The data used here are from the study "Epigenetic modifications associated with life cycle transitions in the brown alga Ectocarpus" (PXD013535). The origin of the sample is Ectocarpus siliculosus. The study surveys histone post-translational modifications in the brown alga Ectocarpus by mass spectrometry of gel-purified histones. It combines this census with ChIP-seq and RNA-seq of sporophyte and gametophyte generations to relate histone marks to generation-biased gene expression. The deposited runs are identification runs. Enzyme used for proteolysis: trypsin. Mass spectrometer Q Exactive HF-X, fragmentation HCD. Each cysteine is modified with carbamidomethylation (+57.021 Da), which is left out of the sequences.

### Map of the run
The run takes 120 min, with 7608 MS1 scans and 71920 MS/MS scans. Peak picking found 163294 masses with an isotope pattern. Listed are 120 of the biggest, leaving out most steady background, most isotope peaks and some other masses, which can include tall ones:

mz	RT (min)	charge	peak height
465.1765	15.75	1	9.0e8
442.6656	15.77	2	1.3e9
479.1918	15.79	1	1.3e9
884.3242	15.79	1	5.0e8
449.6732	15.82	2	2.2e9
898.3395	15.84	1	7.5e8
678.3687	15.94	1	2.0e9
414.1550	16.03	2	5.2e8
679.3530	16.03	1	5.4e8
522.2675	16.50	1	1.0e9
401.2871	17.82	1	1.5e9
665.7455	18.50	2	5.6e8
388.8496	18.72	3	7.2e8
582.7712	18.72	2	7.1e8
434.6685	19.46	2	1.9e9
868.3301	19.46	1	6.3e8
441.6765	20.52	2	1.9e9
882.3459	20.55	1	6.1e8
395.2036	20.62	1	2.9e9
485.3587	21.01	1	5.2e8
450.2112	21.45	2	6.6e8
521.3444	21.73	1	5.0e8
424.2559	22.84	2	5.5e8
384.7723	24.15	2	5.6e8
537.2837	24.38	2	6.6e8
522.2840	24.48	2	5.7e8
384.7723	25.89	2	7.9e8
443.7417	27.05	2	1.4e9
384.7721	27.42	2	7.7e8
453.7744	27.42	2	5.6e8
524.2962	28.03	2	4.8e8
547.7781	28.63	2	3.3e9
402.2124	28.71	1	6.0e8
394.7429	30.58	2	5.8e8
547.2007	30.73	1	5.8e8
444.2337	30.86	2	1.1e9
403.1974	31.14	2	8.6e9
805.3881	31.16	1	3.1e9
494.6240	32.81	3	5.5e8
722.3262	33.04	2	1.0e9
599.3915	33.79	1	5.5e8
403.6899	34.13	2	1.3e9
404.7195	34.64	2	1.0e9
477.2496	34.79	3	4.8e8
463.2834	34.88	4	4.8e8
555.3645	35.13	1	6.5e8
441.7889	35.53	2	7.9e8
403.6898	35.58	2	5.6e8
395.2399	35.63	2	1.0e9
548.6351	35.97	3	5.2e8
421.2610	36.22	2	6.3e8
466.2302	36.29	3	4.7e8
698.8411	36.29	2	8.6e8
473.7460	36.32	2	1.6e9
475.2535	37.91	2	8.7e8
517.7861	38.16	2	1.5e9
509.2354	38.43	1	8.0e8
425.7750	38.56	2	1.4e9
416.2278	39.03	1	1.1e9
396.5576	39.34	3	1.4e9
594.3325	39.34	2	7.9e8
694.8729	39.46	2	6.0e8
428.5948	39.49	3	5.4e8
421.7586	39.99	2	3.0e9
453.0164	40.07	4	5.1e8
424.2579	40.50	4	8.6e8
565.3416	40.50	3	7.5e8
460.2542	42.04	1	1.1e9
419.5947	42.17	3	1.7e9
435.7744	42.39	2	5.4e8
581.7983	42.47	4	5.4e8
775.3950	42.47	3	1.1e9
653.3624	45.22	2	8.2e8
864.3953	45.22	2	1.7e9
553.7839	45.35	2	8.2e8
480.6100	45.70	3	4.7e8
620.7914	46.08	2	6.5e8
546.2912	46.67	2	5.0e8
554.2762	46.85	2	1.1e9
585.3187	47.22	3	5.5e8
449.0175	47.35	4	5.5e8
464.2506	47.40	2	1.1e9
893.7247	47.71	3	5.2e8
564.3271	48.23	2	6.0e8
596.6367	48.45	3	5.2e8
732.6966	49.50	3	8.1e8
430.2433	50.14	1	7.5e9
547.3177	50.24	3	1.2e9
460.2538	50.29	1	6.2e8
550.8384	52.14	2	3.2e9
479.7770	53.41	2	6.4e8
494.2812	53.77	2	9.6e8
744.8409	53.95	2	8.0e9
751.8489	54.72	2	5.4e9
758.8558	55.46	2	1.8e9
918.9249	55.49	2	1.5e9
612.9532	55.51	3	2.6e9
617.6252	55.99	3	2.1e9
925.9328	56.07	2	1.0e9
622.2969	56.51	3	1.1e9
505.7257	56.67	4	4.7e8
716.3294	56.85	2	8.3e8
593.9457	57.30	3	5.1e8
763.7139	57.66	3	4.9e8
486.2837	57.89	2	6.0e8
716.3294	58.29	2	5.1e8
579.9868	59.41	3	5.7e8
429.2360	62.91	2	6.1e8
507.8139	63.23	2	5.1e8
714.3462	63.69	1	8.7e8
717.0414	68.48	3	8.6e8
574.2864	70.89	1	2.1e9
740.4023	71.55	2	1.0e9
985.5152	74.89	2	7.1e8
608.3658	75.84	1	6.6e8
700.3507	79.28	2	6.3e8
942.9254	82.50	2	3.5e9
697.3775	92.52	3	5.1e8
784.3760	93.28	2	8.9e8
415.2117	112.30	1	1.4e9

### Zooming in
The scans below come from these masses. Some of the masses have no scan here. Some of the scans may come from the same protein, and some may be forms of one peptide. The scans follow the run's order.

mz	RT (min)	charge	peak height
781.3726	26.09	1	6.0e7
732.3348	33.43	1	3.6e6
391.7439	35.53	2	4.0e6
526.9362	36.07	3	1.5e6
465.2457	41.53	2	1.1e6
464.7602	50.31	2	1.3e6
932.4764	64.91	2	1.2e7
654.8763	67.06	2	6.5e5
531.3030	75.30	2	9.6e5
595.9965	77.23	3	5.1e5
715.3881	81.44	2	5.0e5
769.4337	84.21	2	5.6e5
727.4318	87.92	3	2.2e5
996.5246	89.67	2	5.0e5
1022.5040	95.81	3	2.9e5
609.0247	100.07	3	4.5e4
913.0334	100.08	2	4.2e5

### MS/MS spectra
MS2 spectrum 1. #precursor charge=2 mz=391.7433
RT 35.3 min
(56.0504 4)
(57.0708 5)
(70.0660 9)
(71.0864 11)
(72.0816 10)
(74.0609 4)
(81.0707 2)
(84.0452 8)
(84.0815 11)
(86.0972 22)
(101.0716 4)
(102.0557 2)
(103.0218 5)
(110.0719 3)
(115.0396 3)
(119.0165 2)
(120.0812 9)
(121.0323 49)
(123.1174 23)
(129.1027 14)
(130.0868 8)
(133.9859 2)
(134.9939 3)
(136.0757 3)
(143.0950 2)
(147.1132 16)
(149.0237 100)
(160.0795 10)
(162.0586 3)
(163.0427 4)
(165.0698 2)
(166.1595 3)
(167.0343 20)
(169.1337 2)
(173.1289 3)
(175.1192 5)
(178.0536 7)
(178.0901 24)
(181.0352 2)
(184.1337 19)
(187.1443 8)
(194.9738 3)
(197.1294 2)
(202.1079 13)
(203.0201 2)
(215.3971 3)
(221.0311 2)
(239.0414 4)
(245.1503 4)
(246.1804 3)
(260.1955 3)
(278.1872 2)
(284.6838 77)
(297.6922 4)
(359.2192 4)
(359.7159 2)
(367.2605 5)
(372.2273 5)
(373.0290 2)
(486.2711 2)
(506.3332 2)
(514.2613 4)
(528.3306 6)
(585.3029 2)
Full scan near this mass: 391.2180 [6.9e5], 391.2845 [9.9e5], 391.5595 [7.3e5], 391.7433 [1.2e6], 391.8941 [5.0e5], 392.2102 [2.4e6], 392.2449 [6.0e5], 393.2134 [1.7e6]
Proposed peptide: unknown

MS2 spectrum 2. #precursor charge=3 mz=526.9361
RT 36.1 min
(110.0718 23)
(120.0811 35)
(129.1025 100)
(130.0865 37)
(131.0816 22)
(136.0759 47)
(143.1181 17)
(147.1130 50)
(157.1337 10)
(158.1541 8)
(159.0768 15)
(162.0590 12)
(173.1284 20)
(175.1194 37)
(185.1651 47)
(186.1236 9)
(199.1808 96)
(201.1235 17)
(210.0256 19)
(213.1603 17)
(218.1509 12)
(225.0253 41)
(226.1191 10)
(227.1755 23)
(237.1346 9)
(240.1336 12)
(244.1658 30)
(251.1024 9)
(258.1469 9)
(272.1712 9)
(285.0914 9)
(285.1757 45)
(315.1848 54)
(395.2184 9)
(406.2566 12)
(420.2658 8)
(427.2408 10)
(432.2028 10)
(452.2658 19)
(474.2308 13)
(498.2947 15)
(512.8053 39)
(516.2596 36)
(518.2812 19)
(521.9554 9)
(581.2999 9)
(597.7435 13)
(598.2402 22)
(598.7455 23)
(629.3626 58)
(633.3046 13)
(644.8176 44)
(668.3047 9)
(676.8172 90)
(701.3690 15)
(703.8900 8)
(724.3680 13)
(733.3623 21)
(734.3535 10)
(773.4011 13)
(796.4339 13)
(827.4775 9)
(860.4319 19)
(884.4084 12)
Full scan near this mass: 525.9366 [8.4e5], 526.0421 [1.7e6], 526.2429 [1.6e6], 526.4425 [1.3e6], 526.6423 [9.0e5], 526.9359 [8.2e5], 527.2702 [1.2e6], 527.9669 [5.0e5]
Proposed peptide: LLSGSNFSKEPM(ox)PR (confidence 99%)
Source protein: tRNA-binding domain-containing protein (Esi_0092_0047, D7G8W1)
Assigned peaks:
ion	m/z
imm F	120.0811
y1	175.1194
a2	199.1808
b2	227.1755
internal LSG-H2O	240.1336
internal LSG	258.1469
y2	272.1712
y4-CH4SO	452.2658
y4	516.2596
y11++	633.3046
y12-CH4SO++	644.8176
y12-NH3++	668.3047
y12++	676.8172
b7-H2O	701.3690
y13++	733.3623
y6	773.4011
y7-CH4SO	796.4339
y7	860.4319

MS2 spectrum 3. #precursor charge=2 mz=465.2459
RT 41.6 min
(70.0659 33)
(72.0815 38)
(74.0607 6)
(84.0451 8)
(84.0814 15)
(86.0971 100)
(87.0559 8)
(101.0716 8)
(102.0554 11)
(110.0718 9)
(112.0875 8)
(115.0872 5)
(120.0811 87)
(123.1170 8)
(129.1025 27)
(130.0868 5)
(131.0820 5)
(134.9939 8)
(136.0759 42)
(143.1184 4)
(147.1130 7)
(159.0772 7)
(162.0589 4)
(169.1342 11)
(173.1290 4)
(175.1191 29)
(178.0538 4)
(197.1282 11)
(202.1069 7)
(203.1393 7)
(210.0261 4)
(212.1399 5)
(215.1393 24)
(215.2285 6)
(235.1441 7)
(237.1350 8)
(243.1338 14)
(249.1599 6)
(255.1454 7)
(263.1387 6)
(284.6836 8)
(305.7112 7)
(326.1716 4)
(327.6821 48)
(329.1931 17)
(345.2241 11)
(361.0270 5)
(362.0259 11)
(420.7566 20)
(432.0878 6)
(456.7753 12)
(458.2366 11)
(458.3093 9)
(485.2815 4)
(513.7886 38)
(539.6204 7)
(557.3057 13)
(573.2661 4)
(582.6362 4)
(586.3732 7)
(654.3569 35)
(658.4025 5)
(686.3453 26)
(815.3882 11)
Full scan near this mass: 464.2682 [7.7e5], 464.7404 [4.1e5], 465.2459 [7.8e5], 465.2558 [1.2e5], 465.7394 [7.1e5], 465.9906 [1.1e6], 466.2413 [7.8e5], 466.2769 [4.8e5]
Proposed peptide: GAFPVEPGR (confidence 99%)
Source protein: Glutathione S-transferase (GST, D8LH91)
Assigned peaks:
ion	m/z
imm P	70.0659
imm V	72.0815
imm E-H2O	84.0451
a2	101.0716
imm E	102.0554
imm R-NH3	112.0875
imm F	120.0811
y1	175.1191
internal PVE	326.1716
y6++	327.6821
y3	329.1931
y4	458.2366
y5	557.3057
y6	654.3569

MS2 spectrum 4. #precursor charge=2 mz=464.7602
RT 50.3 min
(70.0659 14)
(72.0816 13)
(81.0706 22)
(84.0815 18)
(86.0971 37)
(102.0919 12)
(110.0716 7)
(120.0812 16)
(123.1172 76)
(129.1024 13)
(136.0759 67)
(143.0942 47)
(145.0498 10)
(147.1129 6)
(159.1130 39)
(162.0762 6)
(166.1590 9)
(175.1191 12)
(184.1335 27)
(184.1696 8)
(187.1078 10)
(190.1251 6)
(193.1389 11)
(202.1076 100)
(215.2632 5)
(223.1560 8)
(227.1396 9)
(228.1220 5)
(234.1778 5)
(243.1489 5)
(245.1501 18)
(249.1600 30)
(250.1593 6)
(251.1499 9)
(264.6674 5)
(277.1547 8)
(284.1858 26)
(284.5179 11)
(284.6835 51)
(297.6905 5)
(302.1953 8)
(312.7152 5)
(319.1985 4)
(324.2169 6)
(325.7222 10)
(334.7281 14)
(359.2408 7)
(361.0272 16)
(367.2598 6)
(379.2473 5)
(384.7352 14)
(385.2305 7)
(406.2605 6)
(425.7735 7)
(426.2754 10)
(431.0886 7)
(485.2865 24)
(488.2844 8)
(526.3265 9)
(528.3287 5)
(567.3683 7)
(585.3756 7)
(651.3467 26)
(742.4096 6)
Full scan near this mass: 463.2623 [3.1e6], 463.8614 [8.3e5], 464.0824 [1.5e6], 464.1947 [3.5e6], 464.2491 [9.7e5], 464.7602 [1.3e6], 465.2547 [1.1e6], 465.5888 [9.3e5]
Proposed peptide: unidentified

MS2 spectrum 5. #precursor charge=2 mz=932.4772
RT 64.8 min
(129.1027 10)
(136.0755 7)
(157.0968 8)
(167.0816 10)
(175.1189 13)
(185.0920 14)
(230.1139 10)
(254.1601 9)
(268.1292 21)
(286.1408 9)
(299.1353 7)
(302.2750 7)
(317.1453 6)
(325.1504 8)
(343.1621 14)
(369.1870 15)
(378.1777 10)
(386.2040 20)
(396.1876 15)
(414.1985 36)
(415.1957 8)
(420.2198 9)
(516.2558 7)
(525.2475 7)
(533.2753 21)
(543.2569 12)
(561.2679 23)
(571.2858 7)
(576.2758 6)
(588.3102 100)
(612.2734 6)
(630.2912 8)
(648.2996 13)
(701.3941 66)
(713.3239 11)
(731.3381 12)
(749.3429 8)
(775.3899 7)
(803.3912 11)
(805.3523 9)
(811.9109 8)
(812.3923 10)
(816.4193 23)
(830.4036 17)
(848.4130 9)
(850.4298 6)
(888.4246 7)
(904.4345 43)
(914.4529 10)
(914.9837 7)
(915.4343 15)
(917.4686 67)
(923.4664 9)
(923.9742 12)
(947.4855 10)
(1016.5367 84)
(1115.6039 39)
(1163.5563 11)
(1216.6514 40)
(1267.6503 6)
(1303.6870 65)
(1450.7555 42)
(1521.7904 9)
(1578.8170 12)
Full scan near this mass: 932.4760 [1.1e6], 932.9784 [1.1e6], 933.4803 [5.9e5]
Proposed peptide: no peptide assigned

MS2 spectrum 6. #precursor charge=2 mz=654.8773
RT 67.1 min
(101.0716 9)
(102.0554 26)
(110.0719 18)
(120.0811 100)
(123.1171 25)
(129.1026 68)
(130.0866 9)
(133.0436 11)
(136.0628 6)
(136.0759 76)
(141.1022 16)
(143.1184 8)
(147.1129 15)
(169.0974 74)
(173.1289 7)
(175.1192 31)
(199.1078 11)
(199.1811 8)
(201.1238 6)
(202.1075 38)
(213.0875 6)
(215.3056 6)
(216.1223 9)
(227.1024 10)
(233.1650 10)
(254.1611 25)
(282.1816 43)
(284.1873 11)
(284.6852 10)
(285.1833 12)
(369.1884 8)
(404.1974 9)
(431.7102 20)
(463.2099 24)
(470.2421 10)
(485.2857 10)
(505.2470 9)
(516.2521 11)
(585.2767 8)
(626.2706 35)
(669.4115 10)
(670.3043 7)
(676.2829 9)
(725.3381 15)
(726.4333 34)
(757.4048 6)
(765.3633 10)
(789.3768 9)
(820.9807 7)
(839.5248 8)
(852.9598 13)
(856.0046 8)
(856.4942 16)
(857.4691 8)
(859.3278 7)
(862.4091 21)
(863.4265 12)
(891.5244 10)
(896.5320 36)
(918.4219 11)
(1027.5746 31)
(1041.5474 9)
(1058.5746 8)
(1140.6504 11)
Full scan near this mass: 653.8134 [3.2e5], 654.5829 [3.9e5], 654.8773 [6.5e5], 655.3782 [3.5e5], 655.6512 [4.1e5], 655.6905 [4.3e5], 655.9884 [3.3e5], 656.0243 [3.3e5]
Proposed peptide: PAIMGIGPVNAIR (confidence 99%)
Source protein: Acetyl-CoA acetyltransferase, putative mitochondrial presursor (ACAT2, D8LH80)
Assigned peaks:
ion	m/z
a2	141.1022
b2	169.0974
y1	175.1192
b3	282.1816
b5	470.2421
y6	669.4115
y7	726.4333
y8	839.5248
y9	896.5320
y10	1027.5746
y11	1140.6504

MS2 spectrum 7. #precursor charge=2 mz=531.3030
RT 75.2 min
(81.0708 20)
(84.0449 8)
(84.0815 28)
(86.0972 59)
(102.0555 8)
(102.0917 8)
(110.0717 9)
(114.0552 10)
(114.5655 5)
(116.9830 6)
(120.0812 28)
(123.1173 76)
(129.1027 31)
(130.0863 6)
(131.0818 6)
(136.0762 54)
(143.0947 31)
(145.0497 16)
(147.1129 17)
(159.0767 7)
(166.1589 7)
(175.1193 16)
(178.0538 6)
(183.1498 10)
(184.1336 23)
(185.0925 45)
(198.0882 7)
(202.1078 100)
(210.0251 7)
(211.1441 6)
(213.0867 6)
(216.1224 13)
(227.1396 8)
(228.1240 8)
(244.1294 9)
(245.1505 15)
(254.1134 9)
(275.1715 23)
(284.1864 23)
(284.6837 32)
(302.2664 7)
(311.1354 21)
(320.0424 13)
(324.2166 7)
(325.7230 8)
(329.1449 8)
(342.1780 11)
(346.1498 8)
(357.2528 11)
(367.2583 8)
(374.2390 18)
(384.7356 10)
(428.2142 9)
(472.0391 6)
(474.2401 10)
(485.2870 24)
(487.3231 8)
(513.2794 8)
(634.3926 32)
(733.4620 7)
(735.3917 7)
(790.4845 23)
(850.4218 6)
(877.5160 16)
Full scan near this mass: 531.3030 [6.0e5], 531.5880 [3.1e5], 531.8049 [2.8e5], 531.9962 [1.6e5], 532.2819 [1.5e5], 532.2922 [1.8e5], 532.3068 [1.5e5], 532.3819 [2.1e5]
Proposed peptide: (ac)-AASGVFIVGAK (confidence 99%)
Source protein: Acetyl-CoA acetyltransferase, putative mitochondrial presursor (ACAT2, D8LH80)
Assigned peaks:
ion	m/z
imm K-NH3	84.0815
imm L/I	86.0972
b1	114.0552
imm F	120.0812
y1-H2O	129.1027
y1-NH3	130.0863
y1	147.1129
b2	185.0925
a3	244.1294
b3-H2O	254.1134
y3	275.1715
b4-H2O	311.1354
b4	329.1449
y4	374.2390
b5	428.2142
y5	487.3231
y6	634.3926
y7	733.4620
y8	790.4845
y9	877.5160

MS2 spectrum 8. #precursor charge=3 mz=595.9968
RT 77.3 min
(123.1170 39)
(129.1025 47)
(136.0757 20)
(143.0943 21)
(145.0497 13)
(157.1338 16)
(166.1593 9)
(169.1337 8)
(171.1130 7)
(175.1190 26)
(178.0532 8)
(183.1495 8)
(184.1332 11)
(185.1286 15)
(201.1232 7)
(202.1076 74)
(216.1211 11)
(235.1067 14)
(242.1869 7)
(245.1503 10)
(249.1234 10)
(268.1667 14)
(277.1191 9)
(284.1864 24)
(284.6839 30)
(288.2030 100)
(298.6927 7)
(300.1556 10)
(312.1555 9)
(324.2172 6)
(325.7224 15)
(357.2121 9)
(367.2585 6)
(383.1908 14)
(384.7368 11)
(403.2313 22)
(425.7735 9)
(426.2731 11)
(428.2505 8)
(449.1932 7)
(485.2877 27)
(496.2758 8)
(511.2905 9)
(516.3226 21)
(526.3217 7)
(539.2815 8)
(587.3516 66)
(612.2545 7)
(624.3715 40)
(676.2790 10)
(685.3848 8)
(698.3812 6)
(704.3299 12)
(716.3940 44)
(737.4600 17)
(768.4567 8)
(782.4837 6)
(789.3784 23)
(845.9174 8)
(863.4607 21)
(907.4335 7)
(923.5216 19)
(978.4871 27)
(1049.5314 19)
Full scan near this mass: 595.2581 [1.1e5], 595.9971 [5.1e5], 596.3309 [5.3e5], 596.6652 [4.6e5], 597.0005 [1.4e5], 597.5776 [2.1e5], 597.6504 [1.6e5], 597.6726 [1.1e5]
Proposed peptide: LKDPVAIADFEALDIR (confidence 99%)
Source protein: tRNA-binding domain-containing protein (Esi_0092_0047, D7G8W1)
Assigned peaks:
ion	m/z
internal AI-CO	157.1338
internal VA	171.1130
y1	175.1190
internal AI	185.1286
b2	242.1869
internal FE-CO	249.1234
b5-H2O++	268.1667
internal FE	277.1191
y2	288.2030
internal IAD	300.1556
internal DPV	312.1555
b3	357.2121
internal DPVA	383.1908
y3	403.2313
y5	587.3516
b6	624.3715
y6-H2O	698.3812
y6	716.3940
b7	737.4600
y7	863.4607
b9	923.5216
y8	978.4871
y9	1049.5314

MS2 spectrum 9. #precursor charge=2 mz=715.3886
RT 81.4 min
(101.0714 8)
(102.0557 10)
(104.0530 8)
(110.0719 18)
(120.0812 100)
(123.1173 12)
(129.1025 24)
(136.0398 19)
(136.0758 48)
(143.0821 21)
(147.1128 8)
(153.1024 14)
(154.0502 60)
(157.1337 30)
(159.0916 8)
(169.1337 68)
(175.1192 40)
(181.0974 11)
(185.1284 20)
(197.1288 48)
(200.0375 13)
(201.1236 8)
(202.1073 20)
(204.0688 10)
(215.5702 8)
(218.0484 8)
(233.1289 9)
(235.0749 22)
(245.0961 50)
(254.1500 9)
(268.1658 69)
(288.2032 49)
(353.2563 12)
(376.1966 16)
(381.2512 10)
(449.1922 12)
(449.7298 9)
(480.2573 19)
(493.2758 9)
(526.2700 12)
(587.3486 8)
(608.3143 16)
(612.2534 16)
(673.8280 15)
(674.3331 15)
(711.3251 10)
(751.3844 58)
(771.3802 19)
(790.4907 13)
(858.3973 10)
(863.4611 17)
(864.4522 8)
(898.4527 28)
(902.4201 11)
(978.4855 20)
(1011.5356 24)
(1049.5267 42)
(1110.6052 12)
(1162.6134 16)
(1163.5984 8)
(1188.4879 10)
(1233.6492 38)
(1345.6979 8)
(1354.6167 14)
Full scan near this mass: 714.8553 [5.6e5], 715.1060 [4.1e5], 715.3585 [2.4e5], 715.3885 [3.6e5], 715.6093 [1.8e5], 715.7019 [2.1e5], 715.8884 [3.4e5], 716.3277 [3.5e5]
Compared with scan 8, the neutral mass is about 356.21 Da lighter. Recurring here: scan 8's y1, y2, y5, y7, y8 and y9. Shifted by that mass: that scan's b6 to 268.1658 (b3 here), b7 to 381.2512 (b4 here).
Proposed peptide: PVAIADFEALDIR (confidence 99%)
Source protein: tRNA-binding domain-containing protein (Esi_0092_0047, D7G8W1)
Assigned peaks:
ion	m/z
imm E	102.0557
imm F	120.0812
a2	169.1337
y1	175.1192
b2	197.1288
b3	268.1658
y2	288.2032
a4	353.2563
b4	381.2512
y5	587.3486
y7	863.4611
y8	978.4855
y9	1049.5267
y10	1162.6134
y11	1233.6492

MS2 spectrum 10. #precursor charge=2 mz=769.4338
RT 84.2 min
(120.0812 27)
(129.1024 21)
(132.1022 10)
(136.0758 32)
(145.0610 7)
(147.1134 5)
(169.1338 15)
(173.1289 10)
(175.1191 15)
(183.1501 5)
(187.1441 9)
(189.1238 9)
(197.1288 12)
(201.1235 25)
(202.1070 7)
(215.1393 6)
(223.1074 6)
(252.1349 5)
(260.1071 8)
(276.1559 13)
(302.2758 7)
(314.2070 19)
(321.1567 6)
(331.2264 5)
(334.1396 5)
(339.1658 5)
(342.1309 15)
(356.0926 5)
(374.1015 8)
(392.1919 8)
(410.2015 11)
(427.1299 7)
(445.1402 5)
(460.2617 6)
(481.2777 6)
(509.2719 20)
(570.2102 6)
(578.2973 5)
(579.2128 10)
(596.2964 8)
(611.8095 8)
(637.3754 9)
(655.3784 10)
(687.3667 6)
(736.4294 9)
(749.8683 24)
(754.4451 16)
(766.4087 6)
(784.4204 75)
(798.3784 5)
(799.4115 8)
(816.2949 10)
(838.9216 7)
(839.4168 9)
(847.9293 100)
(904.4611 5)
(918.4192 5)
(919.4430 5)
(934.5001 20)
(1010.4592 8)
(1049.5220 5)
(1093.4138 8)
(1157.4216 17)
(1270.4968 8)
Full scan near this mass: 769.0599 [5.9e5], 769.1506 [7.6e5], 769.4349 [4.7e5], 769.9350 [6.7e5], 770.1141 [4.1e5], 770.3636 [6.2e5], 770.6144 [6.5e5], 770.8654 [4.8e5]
Proposed peptide: TVLLGGGGVPPGSAVSGL (confidence 90%)
Source protein: tRNA-binding domain-containing protein (Esi_0092_0047, D7G8W1)
Assigned peaks:
ion	m/z
y1	132.1022
a2	173.1289
y2	189.1238
b2	201.1235
internal PPG	252.1349
y3	276.1559
b3	314.2070
internal PPGS	339.1658
internal PPGSA	410.2015
internal PPGSAV	509.2719
b8	655.3784
y8	687.3667
b9-H2O	736.4294
b9	754.4451
y9-H2O	766.4087
y9	784.4204

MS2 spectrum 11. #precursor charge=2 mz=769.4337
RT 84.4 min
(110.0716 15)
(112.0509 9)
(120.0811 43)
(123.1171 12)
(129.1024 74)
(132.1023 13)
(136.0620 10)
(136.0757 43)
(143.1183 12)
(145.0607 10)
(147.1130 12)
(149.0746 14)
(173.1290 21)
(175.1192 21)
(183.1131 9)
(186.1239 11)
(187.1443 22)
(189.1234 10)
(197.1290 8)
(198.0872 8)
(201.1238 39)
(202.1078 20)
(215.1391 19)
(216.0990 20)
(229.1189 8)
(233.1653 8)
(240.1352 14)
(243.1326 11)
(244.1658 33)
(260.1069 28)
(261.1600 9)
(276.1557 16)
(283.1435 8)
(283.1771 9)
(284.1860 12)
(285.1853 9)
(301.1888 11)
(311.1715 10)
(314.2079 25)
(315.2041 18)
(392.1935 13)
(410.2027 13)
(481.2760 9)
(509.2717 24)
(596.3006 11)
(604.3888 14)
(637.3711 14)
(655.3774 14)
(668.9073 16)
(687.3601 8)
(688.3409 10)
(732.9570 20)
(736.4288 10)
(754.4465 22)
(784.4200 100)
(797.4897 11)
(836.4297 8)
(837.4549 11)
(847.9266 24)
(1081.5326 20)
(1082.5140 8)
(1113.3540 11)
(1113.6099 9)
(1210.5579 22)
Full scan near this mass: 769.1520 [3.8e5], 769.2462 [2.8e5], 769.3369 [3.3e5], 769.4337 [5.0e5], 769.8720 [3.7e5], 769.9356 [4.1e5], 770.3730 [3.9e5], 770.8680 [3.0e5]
Same precursor as scan 10 and at about the same time. The peaks in common include that scan's b2, b3, b8, b9, y1, y2, y3 and y9.
Proposed peptide: TVLLGGGGVPPGSAVSGL (confidence 90%)
Source protein: tRNA-binding domain-containing protein (Esi_0092_0047, D7G8W1)
Assigned peaks:
ion	m/z
y1	132.1023
a2	173.1290
b2-H2O	183.1131
y2	189.1234
b2	201.1238
y3	276.1557
internal GGVP	311.1715
b3	314.2079
internal PPGSA	410.2027
internal PPGSAV	509.2717
b8-H2O	637.3711
b8	655.3774
b9-H2O	736.4288
b9	754.4465
y9	784.4200
Further peaks fit a co-eluting peptide: AGSLEDEFDFLAPK [z=2] - y1 147.1130, b3 216.0990, y2 244.1658, y3 315.2041, y7 837.4549, y10 1210.5579

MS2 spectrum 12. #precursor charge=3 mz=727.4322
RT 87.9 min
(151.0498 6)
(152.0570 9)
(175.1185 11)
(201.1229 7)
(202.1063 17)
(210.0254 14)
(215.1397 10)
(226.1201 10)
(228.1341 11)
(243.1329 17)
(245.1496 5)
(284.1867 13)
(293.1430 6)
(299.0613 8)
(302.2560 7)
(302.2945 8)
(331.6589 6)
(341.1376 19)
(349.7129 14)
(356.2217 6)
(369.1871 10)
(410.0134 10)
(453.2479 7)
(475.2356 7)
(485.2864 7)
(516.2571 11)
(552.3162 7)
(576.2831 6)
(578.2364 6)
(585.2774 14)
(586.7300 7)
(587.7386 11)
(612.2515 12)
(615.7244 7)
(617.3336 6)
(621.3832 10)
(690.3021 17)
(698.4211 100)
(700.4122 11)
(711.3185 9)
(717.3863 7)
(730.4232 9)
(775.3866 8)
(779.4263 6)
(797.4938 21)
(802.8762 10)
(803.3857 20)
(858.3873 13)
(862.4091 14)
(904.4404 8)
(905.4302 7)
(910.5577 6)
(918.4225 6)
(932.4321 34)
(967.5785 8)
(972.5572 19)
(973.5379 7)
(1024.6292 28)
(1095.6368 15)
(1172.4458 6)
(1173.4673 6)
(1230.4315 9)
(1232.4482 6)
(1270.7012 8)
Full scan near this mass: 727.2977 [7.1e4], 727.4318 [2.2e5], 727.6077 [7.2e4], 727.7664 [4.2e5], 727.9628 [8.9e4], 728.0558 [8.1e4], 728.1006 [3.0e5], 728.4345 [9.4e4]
Proposed peptide: LNKGFGILELAGGLVPQGGLVK (confidence 90%)
Source protein: Glutathione S-transferase (GST, D8LH91)
Assigned peaks:
ion	m/z
b2	228.1341
y7++	349.7129
internal PQGGL	453.2479
internal PQGGLV	552.3162
b6	617.3336
y7	698.4211
b7	730.4232
y8	797.4938
y9	910.5577
y10	967.5785
b9	972.5572
y11	1024.6292
y12	1095.6368
b13	1270.7012

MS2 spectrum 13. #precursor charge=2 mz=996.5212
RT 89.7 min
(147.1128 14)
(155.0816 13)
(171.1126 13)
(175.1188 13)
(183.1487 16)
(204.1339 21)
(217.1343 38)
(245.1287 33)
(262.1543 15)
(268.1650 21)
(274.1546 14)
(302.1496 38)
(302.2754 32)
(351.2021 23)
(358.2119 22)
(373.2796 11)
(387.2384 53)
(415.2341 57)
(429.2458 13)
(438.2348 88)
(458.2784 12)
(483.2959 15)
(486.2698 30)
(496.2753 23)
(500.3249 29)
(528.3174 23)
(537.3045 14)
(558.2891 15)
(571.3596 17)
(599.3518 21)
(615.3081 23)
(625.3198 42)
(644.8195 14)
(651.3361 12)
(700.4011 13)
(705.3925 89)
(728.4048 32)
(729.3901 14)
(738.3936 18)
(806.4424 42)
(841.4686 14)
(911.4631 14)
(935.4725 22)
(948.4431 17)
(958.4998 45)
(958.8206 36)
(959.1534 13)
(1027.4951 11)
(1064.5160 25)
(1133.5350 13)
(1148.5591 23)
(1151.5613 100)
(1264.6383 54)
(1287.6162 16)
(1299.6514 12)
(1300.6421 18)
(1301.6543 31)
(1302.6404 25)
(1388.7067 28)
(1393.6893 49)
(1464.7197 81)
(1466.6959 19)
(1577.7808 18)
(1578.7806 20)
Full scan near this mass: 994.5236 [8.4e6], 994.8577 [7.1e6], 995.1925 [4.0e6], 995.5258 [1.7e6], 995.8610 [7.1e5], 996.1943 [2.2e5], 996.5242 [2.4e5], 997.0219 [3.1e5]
Proposed peptide: IGPFLAELSEETPAVSFGK (confidence 99%)
Source protein: Thioredoxin O (TrxO, D7FL93)
Assigned peaks:
ion	m/z
y1	147.1128
internal GP	155.0816
b2	171.1126
y2	204.1339
internal PF-CO	217.1343
internal PF	245.1287
b3	268.1650
internal GPF	302.1496
y3	351.2021
internal PFL	358.2119
a4	387.2384
b4	415.2341
internal PFLA	429.2458
y4	438.2348
a5	500.3249
b5	528.3174
y5	537.3045
internal PFLAE	558.2891
a6	571.3596
b6	599.3518
a7	700.4011
y7	705.3925
b7	728.4048
y8	806.4424
b8	841.4686
y17++	911.4631
y9	935.4725
y10	1064.5160
y11-H2O	1133.5350
y11	1151.5613
y12	1264.6383
y13	1393.6893
y14	1464.7197
y15	1577.7808
y15 M+1	1578.7806

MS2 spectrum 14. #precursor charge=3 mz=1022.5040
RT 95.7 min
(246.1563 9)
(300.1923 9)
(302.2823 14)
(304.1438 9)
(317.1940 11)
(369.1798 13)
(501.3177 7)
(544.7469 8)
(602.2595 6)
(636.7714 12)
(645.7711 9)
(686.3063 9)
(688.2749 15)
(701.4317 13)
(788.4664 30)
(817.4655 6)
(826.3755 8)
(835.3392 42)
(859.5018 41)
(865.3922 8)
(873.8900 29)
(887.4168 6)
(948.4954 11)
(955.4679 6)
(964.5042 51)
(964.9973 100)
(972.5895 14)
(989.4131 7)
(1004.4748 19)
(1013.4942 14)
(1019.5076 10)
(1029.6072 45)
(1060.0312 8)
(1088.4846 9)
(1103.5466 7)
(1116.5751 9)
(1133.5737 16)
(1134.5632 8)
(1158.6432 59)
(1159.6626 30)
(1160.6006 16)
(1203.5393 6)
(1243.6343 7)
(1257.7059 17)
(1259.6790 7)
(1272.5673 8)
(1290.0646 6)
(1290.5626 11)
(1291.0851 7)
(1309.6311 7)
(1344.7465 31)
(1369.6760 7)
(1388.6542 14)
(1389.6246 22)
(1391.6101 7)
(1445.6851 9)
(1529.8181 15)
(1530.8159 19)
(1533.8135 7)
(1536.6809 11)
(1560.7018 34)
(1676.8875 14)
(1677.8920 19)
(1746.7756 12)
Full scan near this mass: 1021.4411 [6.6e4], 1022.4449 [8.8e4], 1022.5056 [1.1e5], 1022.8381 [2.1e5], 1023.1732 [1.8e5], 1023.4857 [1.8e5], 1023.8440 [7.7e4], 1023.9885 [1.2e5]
Proposed peptide: RM(ox)PGDDFPGVDSVFGGASVEGLASTVALAAR (confidence 99%)
Source protein: fructokinase (Esi_0087_0031, D7G853)
Assigned peaks:
ion	m/z
y2	246.1563
b2	304.1438
y3	317.1940
internal PGVD	369.1798
y5	501.3177
b10++	544.7469
b11++	602.2595
b12-H2O++	636.7714
b12++	645.7711
b13-H2O++	686.3063
b6	688.2749
y7	701.4317
y8	788.4664
b7	835.3392
y9	859.5018
y10	972.5895
b9	989.4131
y11	1029.6072
b10	1088.4846
y12	1158.6432
y13	1257.7059
b12	1290.5626
b27-H2O++	1309.6311
y14	1344.7465
b13	1389.6246
y17	1529.8181
y17 M+1	1530.8159
b14	1536.6809
y18	1676.8875
y18 M+1	1677.8920

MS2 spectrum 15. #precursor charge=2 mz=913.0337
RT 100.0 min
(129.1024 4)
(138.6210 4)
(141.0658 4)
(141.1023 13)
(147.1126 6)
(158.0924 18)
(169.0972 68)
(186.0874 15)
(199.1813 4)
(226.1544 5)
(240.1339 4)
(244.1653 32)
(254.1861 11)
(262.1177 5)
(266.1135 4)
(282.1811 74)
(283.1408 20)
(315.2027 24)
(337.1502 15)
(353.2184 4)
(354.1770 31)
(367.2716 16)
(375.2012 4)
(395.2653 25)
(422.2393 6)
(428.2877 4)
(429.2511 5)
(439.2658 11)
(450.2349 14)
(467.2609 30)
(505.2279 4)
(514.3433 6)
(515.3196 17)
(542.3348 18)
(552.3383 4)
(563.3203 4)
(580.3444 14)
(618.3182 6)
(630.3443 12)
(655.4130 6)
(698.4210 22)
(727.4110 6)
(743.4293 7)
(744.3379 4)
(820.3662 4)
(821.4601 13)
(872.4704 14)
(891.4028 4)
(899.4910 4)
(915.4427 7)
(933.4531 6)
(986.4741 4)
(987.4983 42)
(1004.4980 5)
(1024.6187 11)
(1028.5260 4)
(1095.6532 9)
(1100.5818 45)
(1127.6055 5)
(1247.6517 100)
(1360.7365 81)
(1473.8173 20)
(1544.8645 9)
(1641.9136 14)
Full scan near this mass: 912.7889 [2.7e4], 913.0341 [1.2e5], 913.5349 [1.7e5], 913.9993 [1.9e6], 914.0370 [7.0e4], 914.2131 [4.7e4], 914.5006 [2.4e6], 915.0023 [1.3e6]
Compared with scan 12, the neutral mass is about 355.22 Da lighter. Recurring here: scan 12's y7, y11 and y12. Shifted by that mass: that scan's b6 to 262.1177 (b3 here), b7 to 375.2012 (b4 here).
Proposed peptide: GFGILELAGGLVPQGGLVK (confidence 90%)
Source protein: Glutathione S-transferase (GST, D8LH91)
Assigned peaks:
ion	m/z
y1-H2O	129.1024
y1	147.1126
b3	262.1177
b4	375.2012
y7	698.4210
y11	1024.6187
y12	1095.6532

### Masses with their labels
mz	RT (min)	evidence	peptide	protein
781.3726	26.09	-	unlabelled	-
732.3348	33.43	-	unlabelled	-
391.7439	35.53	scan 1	unlabelled	-
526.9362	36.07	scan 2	LLSGSNFSKEPM(ox)PR	tRNA-binding domain-containing protein (D7G8W1)
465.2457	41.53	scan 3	GAFPVEPGR	GST
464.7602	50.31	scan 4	unlabelled	-
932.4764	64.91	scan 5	unlabelled	-
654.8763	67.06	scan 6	PAIMGIGPVNAIR	ACAT2
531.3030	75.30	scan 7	(ac)-AASGVFIVGAK	ACAT2
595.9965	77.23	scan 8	LKDPVAIADFEALDIR	tRNA-binding domain-containing protein (D7G8W1)
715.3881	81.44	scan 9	PVAIADFEALDIR	tRNA-binding domain-containing protein (D7G8W1)
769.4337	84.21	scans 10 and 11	TVLLGGGGVPPGSAVSGL	tRNA-binding domain-containing protein (D7G8W1)
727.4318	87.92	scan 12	LNKGFGILELAGGLVPQGGLVK	GST
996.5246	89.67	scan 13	IGPFLAELSEETPAVSFGK	TrxO
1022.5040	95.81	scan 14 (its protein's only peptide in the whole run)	RM(ox)PGDDFPGVDSVFGGASVEGLASTVALAAR	fructokinase (D7G853) (rests on one peptide)
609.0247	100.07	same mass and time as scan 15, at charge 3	GFGILELAGGLVPQGGLVK	GST
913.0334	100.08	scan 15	GFGILELAGGLVPQGGLVK	GST

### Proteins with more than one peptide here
- Scans 2, 8, 9, 10 and 11: 4 peptides of tRNA-binding domain-containing protein (Esi_0092_0047, D7G8W1). These scans cover residues 22-37, 112-125 and 129-146 of its 146 residues.
- Scans 3, 12 and 15: 3 peptides of Glutathione S-transferase (GST, D8LH91). These scans cover residues 70-91 and 131-139 of its 217 residues.
- Scans 6 and 7: 2 peptides of Acetyl-CoA acetyltransferase, putative mitochondrial presursor (ACAT2, D8LH80). These scans cover residues 2-12 and 289-301 of its 397 residues.